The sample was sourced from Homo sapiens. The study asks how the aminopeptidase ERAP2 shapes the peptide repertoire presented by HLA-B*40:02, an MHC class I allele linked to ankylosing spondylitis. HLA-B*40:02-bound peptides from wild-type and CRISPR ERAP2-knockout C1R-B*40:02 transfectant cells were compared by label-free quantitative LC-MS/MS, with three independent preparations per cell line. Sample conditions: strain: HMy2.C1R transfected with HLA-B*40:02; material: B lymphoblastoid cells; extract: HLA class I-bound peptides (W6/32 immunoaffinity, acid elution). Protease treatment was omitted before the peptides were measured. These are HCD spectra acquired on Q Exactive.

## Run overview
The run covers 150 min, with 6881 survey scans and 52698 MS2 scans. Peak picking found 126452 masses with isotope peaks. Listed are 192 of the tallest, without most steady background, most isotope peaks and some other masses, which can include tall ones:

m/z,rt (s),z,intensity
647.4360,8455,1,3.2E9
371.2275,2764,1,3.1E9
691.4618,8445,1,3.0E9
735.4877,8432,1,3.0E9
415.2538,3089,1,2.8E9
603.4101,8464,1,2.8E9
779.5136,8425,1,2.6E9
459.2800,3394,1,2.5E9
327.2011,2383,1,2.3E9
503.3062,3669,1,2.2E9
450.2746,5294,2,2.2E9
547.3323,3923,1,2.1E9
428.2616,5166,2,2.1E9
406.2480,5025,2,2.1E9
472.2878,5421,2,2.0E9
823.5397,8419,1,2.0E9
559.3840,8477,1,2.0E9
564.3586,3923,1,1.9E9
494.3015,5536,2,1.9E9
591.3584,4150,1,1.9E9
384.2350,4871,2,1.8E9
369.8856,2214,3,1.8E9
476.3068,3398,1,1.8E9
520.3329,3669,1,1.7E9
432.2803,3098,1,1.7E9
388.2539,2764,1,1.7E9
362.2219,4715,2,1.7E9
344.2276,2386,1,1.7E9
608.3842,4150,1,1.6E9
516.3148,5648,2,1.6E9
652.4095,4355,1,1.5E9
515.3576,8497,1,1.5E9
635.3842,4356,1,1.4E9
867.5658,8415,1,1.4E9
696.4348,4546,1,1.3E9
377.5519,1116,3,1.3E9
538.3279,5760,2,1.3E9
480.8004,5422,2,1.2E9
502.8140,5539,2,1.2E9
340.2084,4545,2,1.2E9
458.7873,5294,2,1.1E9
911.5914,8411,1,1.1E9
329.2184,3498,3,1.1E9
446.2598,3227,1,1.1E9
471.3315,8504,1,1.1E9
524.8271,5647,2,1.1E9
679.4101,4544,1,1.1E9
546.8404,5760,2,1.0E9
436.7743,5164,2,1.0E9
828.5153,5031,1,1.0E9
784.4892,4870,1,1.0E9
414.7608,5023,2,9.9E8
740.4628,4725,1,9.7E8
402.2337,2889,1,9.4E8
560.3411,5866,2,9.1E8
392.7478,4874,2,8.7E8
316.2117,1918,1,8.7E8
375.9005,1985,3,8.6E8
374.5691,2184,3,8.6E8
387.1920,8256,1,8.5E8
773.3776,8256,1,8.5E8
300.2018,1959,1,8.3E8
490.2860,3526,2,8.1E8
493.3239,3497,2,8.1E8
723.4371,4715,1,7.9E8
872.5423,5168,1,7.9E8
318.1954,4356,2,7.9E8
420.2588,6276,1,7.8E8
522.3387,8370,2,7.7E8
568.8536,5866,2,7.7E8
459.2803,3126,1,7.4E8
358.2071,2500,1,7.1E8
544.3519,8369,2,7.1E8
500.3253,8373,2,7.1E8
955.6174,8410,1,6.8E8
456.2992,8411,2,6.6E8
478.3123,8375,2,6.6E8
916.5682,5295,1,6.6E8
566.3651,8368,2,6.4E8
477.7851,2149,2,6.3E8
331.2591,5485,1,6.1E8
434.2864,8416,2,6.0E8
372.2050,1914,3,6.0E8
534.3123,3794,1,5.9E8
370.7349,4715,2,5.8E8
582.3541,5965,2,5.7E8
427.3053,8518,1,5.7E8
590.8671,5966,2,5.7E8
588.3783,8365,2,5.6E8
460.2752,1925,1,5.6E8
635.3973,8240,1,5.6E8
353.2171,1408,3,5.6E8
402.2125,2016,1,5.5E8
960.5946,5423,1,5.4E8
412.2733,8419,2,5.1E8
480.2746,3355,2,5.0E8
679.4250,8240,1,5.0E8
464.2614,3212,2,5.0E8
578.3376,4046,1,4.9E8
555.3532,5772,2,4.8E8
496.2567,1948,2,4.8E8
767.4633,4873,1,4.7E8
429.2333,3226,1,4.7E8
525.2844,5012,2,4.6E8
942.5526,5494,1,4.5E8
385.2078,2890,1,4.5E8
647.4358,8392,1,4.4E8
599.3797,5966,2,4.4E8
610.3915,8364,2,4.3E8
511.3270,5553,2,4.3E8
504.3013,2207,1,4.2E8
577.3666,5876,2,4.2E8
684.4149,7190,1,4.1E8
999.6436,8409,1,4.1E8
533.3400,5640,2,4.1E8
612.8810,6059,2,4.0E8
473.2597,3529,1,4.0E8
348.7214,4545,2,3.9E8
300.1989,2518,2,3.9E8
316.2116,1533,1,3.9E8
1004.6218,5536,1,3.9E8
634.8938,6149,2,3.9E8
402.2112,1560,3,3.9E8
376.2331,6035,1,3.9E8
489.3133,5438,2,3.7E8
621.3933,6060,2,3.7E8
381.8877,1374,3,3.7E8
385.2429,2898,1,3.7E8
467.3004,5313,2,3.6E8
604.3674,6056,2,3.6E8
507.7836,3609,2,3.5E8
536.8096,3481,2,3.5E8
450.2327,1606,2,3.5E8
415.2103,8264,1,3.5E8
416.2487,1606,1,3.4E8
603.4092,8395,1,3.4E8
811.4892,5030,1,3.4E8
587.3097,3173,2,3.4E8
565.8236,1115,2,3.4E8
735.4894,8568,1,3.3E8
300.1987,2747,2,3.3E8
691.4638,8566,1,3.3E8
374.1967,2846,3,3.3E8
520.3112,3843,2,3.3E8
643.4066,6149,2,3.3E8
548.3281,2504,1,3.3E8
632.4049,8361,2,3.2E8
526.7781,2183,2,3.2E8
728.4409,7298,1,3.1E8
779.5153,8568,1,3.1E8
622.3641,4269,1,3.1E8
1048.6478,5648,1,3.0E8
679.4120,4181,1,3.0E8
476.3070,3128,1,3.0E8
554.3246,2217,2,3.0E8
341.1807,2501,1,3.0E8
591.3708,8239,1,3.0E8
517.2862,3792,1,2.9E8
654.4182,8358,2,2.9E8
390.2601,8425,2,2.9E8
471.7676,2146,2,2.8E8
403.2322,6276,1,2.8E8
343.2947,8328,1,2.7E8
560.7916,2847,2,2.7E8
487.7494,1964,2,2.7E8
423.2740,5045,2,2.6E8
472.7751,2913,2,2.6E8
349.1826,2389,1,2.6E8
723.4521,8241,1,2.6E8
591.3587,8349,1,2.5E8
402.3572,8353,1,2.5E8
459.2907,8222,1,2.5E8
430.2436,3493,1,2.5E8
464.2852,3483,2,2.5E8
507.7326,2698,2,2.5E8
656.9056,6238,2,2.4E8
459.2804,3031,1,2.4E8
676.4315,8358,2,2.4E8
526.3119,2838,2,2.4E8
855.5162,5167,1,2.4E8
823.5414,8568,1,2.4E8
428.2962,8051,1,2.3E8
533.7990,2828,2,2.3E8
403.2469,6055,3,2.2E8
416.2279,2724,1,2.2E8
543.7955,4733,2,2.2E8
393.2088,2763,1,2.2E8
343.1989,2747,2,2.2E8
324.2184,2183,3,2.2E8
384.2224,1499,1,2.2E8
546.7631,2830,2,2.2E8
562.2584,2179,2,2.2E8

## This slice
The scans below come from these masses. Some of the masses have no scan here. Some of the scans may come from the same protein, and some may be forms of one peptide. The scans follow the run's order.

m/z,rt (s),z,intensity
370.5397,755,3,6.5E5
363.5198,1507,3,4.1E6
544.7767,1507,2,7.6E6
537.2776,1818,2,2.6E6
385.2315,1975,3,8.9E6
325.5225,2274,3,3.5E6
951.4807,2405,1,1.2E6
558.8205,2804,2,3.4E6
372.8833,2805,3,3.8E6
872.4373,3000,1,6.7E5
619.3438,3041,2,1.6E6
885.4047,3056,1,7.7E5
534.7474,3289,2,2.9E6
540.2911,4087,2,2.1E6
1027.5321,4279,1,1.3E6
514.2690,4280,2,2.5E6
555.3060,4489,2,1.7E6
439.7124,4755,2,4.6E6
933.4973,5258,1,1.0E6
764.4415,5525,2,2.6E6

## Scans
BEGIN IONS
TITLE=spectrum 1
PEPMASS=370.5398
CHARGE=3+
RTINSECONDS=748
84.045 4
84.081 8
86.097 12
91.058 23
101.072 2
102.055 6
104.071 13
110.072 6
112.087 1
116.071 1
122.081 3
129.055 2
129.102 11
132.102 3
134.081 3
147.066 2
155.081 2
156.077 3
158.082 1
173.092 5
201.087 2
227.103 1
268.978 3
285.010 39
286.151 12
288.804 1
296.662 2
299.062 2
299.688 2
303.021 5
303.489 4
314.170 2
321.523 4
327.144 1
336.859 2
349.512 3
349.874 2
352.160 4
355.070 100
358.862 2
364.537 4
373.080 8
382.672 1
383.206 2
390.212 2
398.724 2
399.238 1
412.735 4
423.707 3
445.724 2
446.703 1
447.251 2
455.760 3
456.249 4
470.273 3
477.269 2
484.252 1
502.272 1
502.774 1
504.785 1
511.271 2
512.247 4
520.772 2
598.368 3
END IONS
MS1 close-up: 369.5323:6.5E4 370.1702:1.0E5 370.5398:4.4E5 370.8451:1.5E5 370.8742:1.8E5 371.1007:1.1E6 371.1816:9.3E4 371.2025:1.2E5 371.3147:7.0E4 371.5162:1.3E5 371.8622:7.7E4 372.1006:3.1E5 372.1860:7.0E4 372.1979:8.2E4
Best candidate: REPEKRPPT (confidence 0.90)
Marked peaks: b2 at 286.151; imm K-NH3 at 84.081; y1-H2O at 102.055; imm E-H2O at 84.045; y7++ at 412.735; b4 at 512.247; prec-H2O+++ at 364.537; y5 at 598.368; y4 at 470.273; b6-NH3++ at 390.212; b3 at 383.206; b6++ at 398.724; y3 at 314.170; b7++ at 447.251; y5++ at 299.688; imm R-NH3 at 112.087; a4 at 484.252

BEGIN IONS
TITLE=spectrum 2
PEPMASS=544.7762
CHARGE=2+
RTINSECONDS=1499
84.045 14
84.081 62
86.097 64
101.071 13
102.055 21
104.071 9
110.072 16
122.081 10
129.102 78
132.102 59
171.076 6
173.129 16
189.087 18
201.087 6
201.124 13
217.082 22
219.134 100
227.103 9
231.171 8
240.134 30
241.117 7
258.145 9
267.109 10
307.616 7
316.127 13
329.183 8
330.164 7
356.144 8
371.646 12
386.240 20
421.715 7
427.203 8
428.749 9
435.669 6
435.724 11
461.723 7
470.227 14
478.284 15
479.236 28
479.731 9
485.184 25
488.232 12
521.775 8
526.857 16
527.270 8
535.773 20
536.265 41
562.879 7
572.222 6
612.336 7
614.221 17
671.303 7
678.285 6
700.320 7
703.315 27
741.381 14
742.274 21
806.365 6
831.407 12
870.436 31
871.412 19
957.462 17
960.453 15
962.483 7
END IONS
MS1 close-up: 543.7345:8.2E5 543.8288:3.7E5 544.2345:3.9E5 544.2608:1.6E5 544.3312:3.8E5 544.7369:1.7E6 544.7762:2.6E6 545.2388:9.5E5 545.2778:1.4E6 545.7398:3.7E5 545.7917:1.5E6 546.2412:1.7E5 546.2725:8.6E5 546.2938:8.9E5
Best candidate: KEKPEEESL (confidence 0.99)
Marked peaks: y2 at 219.134; imm L/I at 86.097; imm K-NH3 at 84.081; y1 at 132.102; prec-NH3++ at 536.265; b2-H2O at 240.134; b8++ at 479.236; y6 at 703.315; int(ES) at 217.082; imm E at 102.055; prec-H2O++ at 535.773; b3 at 386.240; int(ES-CO) at 189.087; b8 at 957.462; y8 at 960.453; b6 at 741.381; imm E-H2O at 84.045; b8-H2O++ at 470.227; y2-H2O at 201.124; y7 at 831.407; b2 at 258.145; int(PE) at 227.103; b7-NH3++ at 427.203; int(PEE) at 356.144; y3-H2O at 330.164; b5 at 612.336; b2-NH3 at 241.117; int(PEEES) at 572.222

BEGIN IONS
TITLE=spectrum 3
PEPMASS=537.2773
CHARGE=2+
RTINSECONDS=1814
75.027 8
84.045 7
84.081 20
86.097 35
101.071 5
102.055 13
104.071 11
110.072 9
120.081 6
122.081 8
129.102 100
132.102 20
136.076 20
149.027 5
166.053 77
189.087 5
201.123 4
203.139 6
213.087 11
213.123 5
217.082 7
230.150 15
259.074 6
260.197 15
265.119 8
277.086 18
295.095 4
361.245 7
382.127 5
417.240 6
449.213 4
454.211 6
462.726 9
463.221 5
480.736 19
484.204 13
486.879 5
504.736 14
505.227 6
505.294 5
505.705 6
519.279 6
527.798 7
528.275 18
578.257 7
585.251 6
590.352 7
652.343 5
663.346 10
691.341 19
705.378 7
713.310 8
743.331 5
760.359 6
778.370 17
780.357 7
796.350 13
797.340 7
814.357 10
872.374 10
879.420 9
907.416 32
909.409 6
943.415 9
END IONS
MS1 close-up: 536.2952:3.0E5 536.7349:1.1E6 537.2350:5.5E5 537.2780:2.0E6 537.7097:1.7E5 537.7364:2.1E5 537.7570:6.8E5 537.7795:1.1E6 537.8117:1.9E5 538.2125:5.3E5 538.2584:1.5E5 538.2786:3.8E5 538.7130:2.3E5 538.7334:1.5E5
Best candidate: (-17.03)-QEKDTQTKL (confidence 0.99)
Marked peaks: imm L/I at 86.097; y1 at 132.102; imm K-NH3 at 84.081; prec-H2O++ at 528.275; y2 at 260.197; b7-H2O at 796.350; imm E at 102.055; b4 at 484.204; a2 at 213.087; b7 at 814.357; b8-H2O++ at 462.726; b6 at 713.310; y3 at 361.245; y5 at 590.352; a1 at 84.045; y6 at 705.378; b5 at 585.251; y7++ at 417.240; b8-NH3++ at 463.221; imm Q at 101.071
Likely interfering peptide: YERELSEM(+15.99) (2+, m/z 536.73): y1 at 166.053; y2 at 295.095; y3 at 382.127; b3 at 449.213; b4 at 578.257; b5 at 691.341; b6 at 778.370; y6 at 780.357; b7 at 907.416

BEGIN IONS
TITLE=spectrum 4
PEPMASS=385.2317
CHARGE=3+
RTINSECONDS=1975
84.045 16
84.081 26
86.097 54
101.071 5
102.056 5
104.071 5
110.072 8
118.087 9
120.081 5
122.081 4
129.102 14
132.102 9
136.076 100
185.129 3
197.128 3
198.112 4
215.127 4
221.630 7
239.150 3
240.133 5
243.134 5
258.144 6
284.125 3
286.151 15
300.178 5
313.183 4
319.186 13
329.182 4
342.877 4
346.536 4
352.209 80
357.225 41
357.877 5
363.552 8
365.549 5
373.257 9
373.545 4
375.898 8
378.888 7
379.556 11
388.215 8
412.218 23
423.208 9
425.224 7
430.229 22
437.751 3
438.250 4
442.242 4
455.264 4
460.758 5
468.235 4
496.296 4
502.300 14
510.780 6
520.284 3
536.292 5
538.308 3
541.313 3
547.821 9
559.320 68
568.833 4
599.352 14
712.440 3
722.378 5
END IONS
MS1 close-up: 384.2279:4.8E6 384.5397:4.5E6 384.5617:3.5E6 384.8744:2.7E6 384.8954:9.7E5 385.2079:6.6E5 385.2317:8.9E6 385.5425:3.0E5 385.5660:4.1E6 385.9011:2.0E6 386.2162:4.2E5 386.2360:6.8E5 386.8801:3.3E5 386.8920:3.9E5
Best candidate: RERIPERVV (confidence 0.99)
Marked peaks: imm L/I at 86.097; imm E-H2O at 84.045; b2 at 286.151; y4 at 502.300; y5 at 599.352; prec-NH3+++ at 379.556; y1 at 118.087; y3 at 373.257; b3-NH3 at 425.224; b3++ at 221.630; b7-NH3++ at 460.758; imm E at 102.056; y5++ at 300.178; b4-NH3 at 538.308; y6 at 712.440

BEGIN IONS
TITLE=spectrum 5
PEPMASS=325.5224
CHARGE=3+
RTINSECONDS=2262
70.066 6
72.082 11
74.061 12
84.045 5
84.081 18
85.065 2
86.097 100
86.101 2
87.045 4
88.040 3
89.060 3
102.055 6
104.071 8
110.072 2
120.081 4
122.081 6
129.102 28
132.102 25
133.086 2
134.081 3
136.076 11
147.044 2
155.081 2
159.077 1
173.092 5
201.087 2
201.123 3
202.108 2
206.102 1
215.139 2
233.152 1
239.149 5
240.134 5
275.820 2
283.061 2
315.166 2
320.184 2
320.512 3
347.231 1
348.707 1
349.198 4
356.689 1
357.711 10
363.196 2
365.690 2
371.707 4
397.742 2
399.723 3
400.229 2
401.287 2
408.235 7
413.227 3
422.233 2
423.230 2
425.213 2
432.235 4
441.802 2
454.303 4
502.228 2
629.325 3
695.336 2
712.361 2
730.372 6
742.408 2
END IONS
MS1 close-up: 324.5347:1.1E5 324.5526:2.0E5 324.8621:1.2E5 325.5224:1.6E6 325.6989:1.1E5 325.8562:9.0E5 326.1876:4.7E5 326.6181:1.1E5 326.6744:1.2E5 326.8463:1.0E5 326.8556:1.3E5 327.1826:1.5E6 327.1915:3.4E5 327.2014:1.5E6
Best candidate: KEGSNLLTI (confidence 0.75); something unlisted (confidence 0.25)
Marked peaks: imm L/I at 86.097; y1 at 132.102; imm K-NH3 at 84.081; imm T at 74.061; imm E at 102.055; imm E-H2O at 84.045; b2-H2O at 240.134; b7++ at 371.707; b6 at 629.325; b8-H2O++ at 413.227; b7 at 742.408; b3 at 315.166; b8++ at 422.233; y2-H2O at 215.139; b7-NH3++ at 363.196; y2 at 233.152

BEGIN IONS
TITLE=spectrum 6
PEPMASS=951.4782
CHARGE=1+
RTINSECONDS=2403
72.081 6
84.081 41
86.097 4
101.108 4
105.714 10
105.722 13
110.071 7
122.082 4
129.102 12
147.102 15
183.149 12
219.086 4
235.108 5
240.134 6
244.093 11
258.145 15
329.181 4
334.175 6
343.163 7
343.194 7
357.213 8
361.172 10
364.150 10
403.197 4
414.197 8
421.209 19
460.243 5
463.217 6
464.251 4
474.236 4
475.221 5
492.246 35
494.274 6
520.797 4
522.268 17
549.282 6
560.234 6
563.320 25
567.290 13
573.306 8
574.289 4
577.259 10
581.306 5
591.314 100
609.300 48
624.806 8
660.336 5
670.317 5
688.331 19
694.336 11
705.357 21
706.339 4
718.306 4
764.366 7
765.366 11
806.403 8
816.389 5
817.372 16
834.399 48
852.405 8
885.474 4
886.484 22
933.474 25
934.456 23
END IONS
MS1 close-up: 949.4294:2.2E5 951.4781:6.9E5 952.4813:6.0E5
Best candidate: KEYAVNEV (confidence 0.99)
Marked peaks: b5 at 591.314; b7 at 834.399; imm K-NH3 at 84.081; b4 at 492.246; prec-H2O at 933.474; a5 at 563.320; prec-NH3 at 934.456; b6 at 705.357; b3 at 421.209; b6-NH3 at 688.331; b7-NH3 at 817.372; b2 at 258.145; y6 at 694.336; int(NE) at 244.093; int(EYA) at 364.150; y3 at 361.172; int(AVNE) at 414.197; b5-H2O at 573.306; a7 at 806.403; y3-H2O at 343.163; int(EYAV) at 463.217; int(YAV) at 334.175; imm V at 72.081; int(YA) at 235.108; b7-H2O at 816.389; b4-NH3 at 475.221; y4 at 460.243; a1 at 101.108; b4-H2O at 474.236; a4 at 464.251; b5-NH3 at 574.289

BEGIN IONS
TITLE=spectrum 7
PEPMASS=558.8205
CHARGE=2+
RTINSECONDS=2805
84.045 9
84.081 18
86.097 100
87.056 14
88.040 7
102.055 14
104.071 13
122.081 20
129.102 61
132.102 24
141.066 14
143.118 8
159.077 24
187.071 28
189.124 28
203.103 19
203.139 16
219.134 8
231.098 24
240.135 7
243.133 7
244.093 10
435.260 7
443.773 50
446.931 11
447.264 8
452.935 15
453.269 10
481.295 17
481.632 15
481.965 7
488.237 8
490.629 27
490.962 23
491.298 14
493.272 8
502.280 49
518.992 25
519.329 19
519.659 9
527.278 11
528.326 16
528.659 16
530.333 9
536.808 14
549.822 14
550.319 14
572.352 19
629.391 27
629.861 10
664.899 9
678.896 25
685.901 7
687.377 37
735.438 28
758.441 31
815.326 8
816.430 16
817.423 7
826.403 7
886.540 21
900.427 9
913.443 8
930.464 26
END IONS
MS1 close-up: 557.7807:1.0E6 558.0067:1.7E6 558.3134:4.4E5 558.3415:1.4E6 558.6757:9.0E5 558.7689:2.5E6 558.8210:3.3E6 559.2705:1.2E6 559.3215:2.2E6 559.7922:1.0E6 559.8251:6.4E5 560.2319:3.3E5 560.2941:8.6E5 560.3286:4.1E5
Best candidate: TEKEVERIL (confidence 0.90)
Marked peaks: imm L/I at 86.097; y7++ at 443.773; y6 at 758.441; y5 at 629.391; b2 at 231.098; y1 at 132.102; y7 at 886.540; a2 at 203.103; imm K-NH3 at 84.081; imm E at 102.055; y4 at 530.333; imm E-H2O at 84.045; b8++ at 493.272; b4 at 488.237; y7-NH3++ at 435.260
Likely interfering peptide: GENEDNRIGL (2+, m/z 558.77): b2 at 187.071; y2 at 189.124; y5 at 572.352; y6 at 687.377; b7 at 815.326; y8 at 930.464

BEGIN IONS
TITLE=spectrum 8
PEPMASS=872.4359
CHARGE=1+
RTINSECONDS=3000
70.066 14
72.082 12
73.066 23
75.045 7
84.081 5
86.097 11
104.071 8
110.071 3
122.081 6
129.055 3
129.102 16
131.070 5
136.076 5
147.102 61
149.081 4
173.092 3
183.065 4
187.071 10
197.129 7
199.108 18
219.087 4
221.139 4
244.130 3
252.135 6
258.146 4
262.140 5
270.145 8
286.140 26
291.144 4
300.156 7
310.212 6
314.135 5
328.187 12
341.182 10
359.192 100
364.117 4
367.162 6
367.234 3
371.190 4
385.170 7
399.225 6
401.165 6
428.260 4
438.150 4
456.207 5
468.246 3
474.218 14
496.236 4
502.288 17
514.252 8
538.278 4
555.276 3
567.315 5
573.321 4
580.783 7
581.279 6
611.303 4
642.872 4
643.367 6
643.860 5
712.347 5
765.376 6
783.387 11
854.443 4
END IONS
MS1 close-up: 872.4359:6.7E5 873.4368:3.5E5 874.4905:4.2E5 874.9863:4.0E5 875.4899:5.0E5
Best candidate: GEVLDPTAA (confidence 0.99)
Marked peaks: y4 at 359.192; b3 at 286.140; int(PT) at 199.108; imm P at 70.066; y5 at 474.218; imm V at 72.082; int(VLD) at 328.187; b8 at 783.387; imm L/I at 86.097; b2 at 187.071; y4-H2O at 341.182; b5 at 514.252; int(PTA) at 270.145; int(DPTA) at 385.170; b4 at 399.225; int(PTA-H2O) at 252.135; b8-H2O at 765.376; b7 at 712.347; int(DPT) at 314.135; y5-H2O at 456.207; y3 at 262.140; a3 at 258.146; b6 at 611.303; b5-H2O at 496.236; int(TA) at 173.092; y3-H2O at 244.130

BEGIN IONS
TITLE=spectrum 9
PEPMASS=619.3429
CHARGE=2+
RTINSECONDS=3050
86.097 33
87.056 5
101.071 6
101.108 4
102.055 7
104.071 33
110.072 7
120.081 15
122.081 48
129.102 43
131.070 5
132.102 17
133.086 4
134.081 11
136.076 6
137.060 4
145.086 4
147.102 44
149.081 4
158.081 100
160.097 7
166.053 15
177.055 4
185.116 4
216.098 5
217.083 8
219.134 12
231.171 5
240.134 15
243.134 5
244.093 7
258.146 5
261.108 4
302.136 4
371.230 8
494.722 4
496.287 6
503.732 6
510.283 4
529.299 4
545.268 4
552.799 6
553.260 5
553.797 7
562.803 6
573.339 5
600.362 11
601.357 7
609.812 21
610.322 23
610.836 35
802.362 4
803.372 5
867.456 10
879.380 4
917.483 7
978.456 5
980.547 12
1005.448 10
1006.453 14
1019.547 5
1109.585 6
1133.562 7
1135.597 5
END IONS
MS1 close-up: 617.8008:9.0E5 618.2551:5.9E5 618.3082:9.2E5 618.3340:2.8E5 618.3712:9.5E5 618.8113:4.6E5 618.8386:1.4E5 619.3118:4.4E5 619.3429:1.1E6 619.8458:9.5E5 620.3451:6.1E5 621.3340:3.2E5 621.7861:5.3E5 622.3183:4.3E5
Best candidate: KEIGTKQSFSL (confidence 0.99)
Marked peaks: prec-NH3++ at 610.836; imm L/I at 86.097; y1 at 132.102; imm F at 120.081; b2-H2O at 240.134; y9 at 980.547; y2 at 219.134; y8 at 867.456; b3 at 371.230; imm E at 102.055; b10++ at 553.797; y10 at 1109.585; imm Q at 101.071; b2 at 258.146; b9 at 1019.547; b9++ at 510.283; b5 at 529.299; a1 at 101.108

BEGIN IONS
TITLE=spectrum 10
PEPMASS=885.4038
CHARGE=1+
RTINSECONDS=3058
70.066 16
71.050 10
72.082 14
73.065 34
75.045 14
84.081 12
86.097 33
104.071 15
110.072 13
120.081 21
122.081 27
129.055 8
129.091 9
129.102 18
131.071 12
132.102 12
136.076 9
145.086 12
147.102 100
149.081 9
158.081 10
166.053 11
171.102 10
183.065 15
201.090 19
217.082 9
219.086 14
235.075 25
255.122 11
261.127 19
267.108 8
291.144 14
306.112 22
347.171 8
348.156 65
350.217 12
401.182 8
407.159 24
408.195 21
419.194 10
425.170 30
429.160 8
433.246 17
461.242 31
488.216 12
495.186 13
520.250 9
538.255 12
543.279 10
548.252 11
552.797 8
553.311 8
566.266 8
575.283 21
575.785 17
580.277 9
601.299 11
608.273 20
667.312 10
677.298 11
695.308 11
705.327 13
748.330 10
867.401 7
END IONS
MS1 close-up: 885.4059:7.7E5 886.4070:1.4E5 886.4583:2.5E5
Best candidate: AEFIM(+15.99)SAT (confidence 0.99)
Marked peaks: b3 at 348.156; imm L/I at 86.097; b4 at 461.242; y4 at 425.170; y4-H2O at 407.159; int(M(+15.99)SA) at 306.112; imm F at 120.081; int(FIM(+15.99)) at 408.195; b5 at 608.273; b2 at 201.090; a4 at 433.246; y5 at 538.255; b6 at 695.308; b6-H2O at 677.298; y6-H2O at 667.312; int(IM(+15.99)SA) at 419.194; b7-H2O at 748.330; a5 at 580.277; y5-H2O at 520.250; prec-H2O at 867.401

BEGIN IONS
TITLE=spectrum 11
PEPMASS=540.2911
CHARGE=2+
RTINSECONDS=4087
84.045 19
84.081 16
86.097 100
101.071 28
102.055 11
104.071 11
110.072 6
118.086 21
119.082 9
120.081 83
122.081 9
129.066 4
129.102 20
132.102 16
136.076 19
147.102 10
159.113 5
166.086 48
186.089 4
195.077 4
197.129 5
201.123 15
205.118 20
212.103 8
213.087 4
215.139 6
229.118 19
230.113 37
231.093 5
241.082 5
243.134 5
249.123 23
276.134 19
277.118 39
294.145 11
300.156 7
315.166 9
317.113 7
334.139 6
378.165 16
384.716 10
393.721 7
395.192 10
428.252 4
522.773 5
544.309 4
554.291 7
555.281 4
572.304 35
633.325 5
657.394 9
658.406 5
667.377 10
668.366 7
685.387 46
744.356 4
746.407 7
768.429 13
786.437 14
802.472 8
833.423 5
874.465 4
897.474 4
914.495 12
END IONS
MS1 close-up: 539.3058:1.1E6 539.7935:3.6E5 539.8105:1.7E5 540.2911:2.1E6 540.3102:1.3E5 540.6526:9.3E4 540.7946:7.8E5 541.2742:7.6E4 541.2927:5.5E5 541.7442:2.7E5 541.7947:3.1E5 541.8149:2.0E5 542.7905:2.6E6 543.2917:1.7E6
Best candidate: KENSLITQF (confidence 0.99)
Marked peaks: imm L/I at 86.097; imm F at 120.081; y1 at 166.086; b6 at 685.387; y2-NH3 at 277.118; b4++ at 230.113; b5 at 572.304; imm Q at 101.071; imm E-H2O at 84.045; y2-H2O at 276.134; imm K-NH3 at 84.081; y3-NH3 at 378.165; int(SL) at 201.123; b7 at 786.437; b7-H2O at 768.429; b8 at 914.495; y2 at 294.145; imm E at 102.055; y3 at 395.192; b6-H2O at 667.377; b7-H2O++ at 384.716; int(NSL) at 315.166; a6 at 657.394; b6-NH3 at 668.366; b7++ at 393.721; b5-H2O at 554.291; int(IT) at 215.139; int(IT-H2O) at 197.129; b5-NH3 at 555.281; int(NSLI) at 428.252; b8-NH3 at 897.474; a5 at 544.309

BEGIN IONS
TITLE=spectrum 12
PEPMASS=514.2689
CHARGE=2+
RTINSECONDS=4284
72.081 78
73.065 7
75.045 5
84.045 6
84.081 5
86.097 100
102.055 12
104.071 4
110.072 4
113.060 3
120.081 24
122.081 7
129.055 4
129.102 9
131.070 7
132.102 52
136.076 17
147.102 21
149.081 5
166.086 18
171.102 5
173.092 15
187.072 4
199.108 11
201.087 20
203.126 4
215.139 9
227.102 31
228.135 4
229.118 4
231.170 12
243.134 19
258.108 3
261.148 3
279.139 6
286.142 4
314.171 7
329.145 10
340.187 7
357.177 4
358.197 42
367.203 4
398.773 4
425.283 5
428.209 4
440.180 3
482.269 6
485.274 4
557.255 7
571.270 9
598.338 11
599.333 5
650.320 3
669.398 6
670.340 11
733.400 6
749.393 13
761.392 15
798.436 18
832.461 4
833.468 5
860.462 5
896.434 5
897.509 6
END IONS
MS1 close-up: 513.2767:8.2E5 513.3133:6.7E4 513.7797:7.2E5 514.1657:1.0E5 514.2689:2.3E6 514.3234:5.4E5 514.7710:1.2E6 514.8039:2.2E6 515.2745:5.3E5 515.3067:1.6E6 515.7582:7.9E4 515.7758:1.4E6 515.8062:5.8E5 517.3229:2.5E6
Best candidate: IEAEQVPEL (confidence 0.99)
Marked peaks: imm L/I at 86.097; imm V at 72.081; y1 at 132.102; y3 at 358.197; int(PE) at 227.102; int(EA) at 201.087; b2 at 243.134; int(EA-CO) at 173.092; imm E at 102.055; b6 at 670.340; int(PE-CO) at 199.108; int(AEQ) at 329.145; a2 at 215.139; b5 at 571.270; y3-H2O at 340.187; b3 at 314.171; imm E-H2O at 84.045; b8 at 896.434; int(EQV) at 357.177; int(QV) at 228.135; y2 at 261.148; int(EQ) at 258.108

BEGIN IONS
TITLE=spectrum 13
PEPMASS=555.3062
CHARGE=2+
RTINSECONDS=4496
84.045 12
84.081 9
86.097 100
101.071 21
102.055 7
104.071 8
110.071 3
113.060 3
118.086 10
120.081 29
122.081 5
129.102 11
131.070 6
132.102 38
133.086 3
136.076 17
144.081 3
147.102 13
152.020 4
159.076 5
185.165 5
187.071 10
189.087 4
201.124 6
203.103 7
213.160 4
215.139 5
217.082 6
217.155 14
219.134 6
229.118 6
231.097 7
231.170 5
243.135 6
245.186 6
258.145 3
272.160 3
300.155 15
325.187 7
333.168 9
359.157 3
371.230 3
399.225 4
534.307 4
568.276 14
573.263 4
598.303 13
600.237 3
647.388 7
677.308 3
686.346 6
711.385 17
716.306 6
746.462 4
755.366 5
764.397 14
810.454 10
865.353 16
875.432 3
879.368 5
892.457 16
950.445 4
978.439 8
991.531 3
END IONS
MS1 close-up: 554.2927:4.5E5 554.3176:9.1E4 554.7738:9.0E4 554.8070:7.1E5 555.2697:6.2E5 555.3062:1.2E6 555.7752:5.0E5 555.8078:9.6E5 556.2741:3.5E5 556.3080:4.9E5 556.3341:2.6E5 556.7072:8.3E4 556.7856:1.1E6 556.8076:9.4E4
Best candidate: GEIVLYLRM(+15.99) (confidence 0.98)
Marked peaks: imm L/I at 86.097; imm Y at 136.076; y5 at 711.385; b3 at 300.155; y4 at 598.303; imm E-H2O at 84.045; b2 at 187.071; y6 at 810.454; y5-CH4SO at 647.388; imm E at 102.055; a2 at 159.076; b4 at 399.225; y4-CH4SO at 534.307; a3 at 272.160; a4 at 371.230

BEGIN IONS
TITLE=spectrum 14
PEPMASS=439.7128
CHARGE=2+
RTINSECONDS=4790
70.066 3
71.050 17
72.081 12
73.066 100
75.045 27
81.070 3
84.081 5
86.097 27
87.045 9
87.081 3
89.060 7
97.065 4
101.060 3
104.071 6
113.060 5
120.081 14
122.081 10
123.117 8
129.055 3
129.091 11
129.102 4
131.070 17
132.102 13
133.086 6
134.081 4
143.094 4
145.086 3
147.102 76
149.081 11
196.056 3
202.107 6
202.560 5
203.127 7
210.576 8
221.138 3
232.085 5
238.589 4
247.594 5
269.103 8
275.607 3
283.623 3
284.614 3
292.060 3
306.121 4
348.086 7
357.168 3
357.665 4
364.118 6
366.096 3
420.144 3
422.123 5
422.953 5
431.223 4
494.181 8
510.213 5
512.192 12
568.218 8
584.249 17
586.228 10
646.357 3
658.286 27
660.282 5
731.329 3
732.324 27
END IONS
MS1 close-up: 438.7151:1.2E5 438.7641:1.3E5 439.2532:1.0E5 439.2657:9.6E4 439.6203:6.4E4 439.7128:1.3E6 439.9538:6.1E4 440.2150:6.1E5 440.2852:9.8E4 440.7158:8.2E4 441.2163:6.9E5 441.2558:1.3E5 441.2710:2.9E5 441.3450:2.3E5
Best candidate: no confident match

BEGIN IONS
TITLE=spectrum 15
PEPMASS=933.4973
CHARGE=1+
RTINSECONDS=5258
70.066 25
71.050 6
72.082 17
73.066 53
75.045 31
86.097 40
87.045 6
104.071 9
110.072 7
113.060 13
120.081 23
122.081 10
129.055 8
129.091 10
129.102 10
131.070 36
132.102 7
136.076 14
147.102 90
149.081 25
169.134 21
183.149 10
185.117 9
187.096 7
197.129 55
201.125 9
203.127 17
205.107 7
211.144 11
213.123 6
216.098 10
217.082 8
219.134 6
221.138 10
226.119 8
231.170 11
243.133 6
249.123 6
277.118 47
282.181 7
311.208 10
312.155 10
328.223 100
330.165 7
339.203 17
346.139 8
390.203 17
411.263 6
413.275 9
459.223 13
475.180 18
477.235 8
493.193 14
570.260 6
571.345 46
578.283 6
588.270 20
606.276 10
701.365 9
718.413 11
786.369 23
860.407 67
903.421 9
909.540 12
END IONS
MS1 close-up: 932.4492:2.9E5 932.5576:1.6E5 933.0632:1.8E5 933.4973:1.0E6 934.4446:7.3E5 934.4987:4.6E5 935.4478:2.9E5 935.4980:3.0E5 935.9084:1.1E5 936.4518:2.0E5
Best candidate: FEISEPVI (confidence 0.99)
Marked peaks: y3 at 328.223; b2 at 277.118; imm L/I at 86.097; imm P at 70.066; imm F at 120.081; b5-H2O at 588.270; imm V at 72.082; b3 at 390.203; b4-H2O at 459.223; y2 at 231.170; int(EIS-H2O) at 312.155; b5 at 606.276; b4 at 477.235; y1 at 132.102; int(EIS) at 330.165; a5 at 578.283; a2 at 249.123

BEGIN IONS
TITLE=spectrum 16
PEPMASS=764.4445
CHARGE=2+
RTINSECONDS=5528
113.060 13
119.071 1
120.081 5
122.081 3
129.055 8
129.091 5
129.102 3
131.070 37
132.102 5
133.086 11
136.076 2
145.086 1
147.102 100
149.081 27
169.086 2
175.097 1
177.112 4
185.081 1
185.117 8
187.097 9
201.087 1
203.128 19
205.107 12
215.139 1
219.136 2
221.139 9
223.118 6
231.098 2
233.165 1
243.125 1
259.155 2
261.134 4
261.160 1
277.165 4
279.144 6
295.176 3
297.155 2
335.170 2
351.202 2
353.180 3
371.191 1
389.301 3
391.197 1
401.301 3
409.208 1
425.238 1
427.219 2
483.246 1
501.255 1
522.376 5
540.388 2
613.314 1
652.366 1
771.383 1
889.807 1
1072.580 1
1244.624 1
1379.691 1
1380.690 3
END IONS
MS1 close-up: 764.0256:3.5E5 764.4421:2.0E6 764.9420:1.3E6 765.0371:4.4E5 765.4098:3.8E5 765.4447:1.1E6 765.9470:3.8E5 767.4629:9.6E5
Best candidate: none found

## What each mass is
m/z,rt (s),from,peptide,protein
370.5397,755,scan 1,REPEKRPPT,RPN2
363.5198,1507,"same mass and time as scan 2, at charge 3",KEKPEEESL,SEC16A
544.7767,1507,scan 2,KEKPEEESL,SEC16A
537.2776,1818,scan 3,(-17.03)-QEKDTQTKL,VPS11
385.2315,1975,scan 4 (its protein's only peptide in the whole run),RERIPERVV,CAT (rests on one peptide)
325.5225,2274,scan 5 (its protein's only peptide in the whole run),KEGSNLLTI (uncertain),"PLA2R1, if the peptide is right (rests on one peptide)"
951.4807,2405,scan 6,KEYAVNEV,MORF4L2 (or a close relative)
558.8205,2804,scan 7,TEKEVERIL,NSMCE4A
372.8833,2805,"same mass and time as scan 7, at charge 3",TEKEVERIL,NSMCE4A
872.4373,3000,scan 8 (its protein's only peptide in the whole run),GEVLDPTAA,RUSF1 (rests on one peptide)
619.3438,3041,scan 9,KEIGTKQSFSL,PARP4
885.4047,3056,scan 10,AEFIM(+15.99)SAT,PARP4
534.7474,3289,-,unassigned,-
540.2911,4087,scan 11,KENSLITQF,PARP4
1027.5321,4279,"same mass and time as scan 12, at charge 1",IEAEQVPEL,ECPAS
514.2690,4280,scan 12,IEAEQVPEL,ECPAS
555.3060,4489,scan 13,GEIVLYLRM(+15.99),ECPAS
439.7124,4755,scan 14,unassigned,-
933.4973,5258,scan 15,FEISEPVI,NSMCE4A
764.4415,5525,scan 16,unassigned,-

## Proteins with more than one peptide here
- Scans 7 and 15: 2 peptides of Non-structural maintenance of chromosomes element 4 homolog A (NSMCE4A, Q9NXX6). These scans cover residues 263-271 and 367-374 of its 385 residues.
- Scans 9, 10 and 11: 3 peptides of Protein mono-ADP-ribosyltransferase PARP4 (PARP4, Q9UKK3). These scans cover residues 775-785, 938-945 and 1164-1172 of its 1724 residues.
- Scans 12 and 13: 2 peptides of Proteasome adapter and scaffold protein ECM29 (ECPAS, Q5VYK3). These scans cover residues 251-259 and 593-601 of its 1845 residues.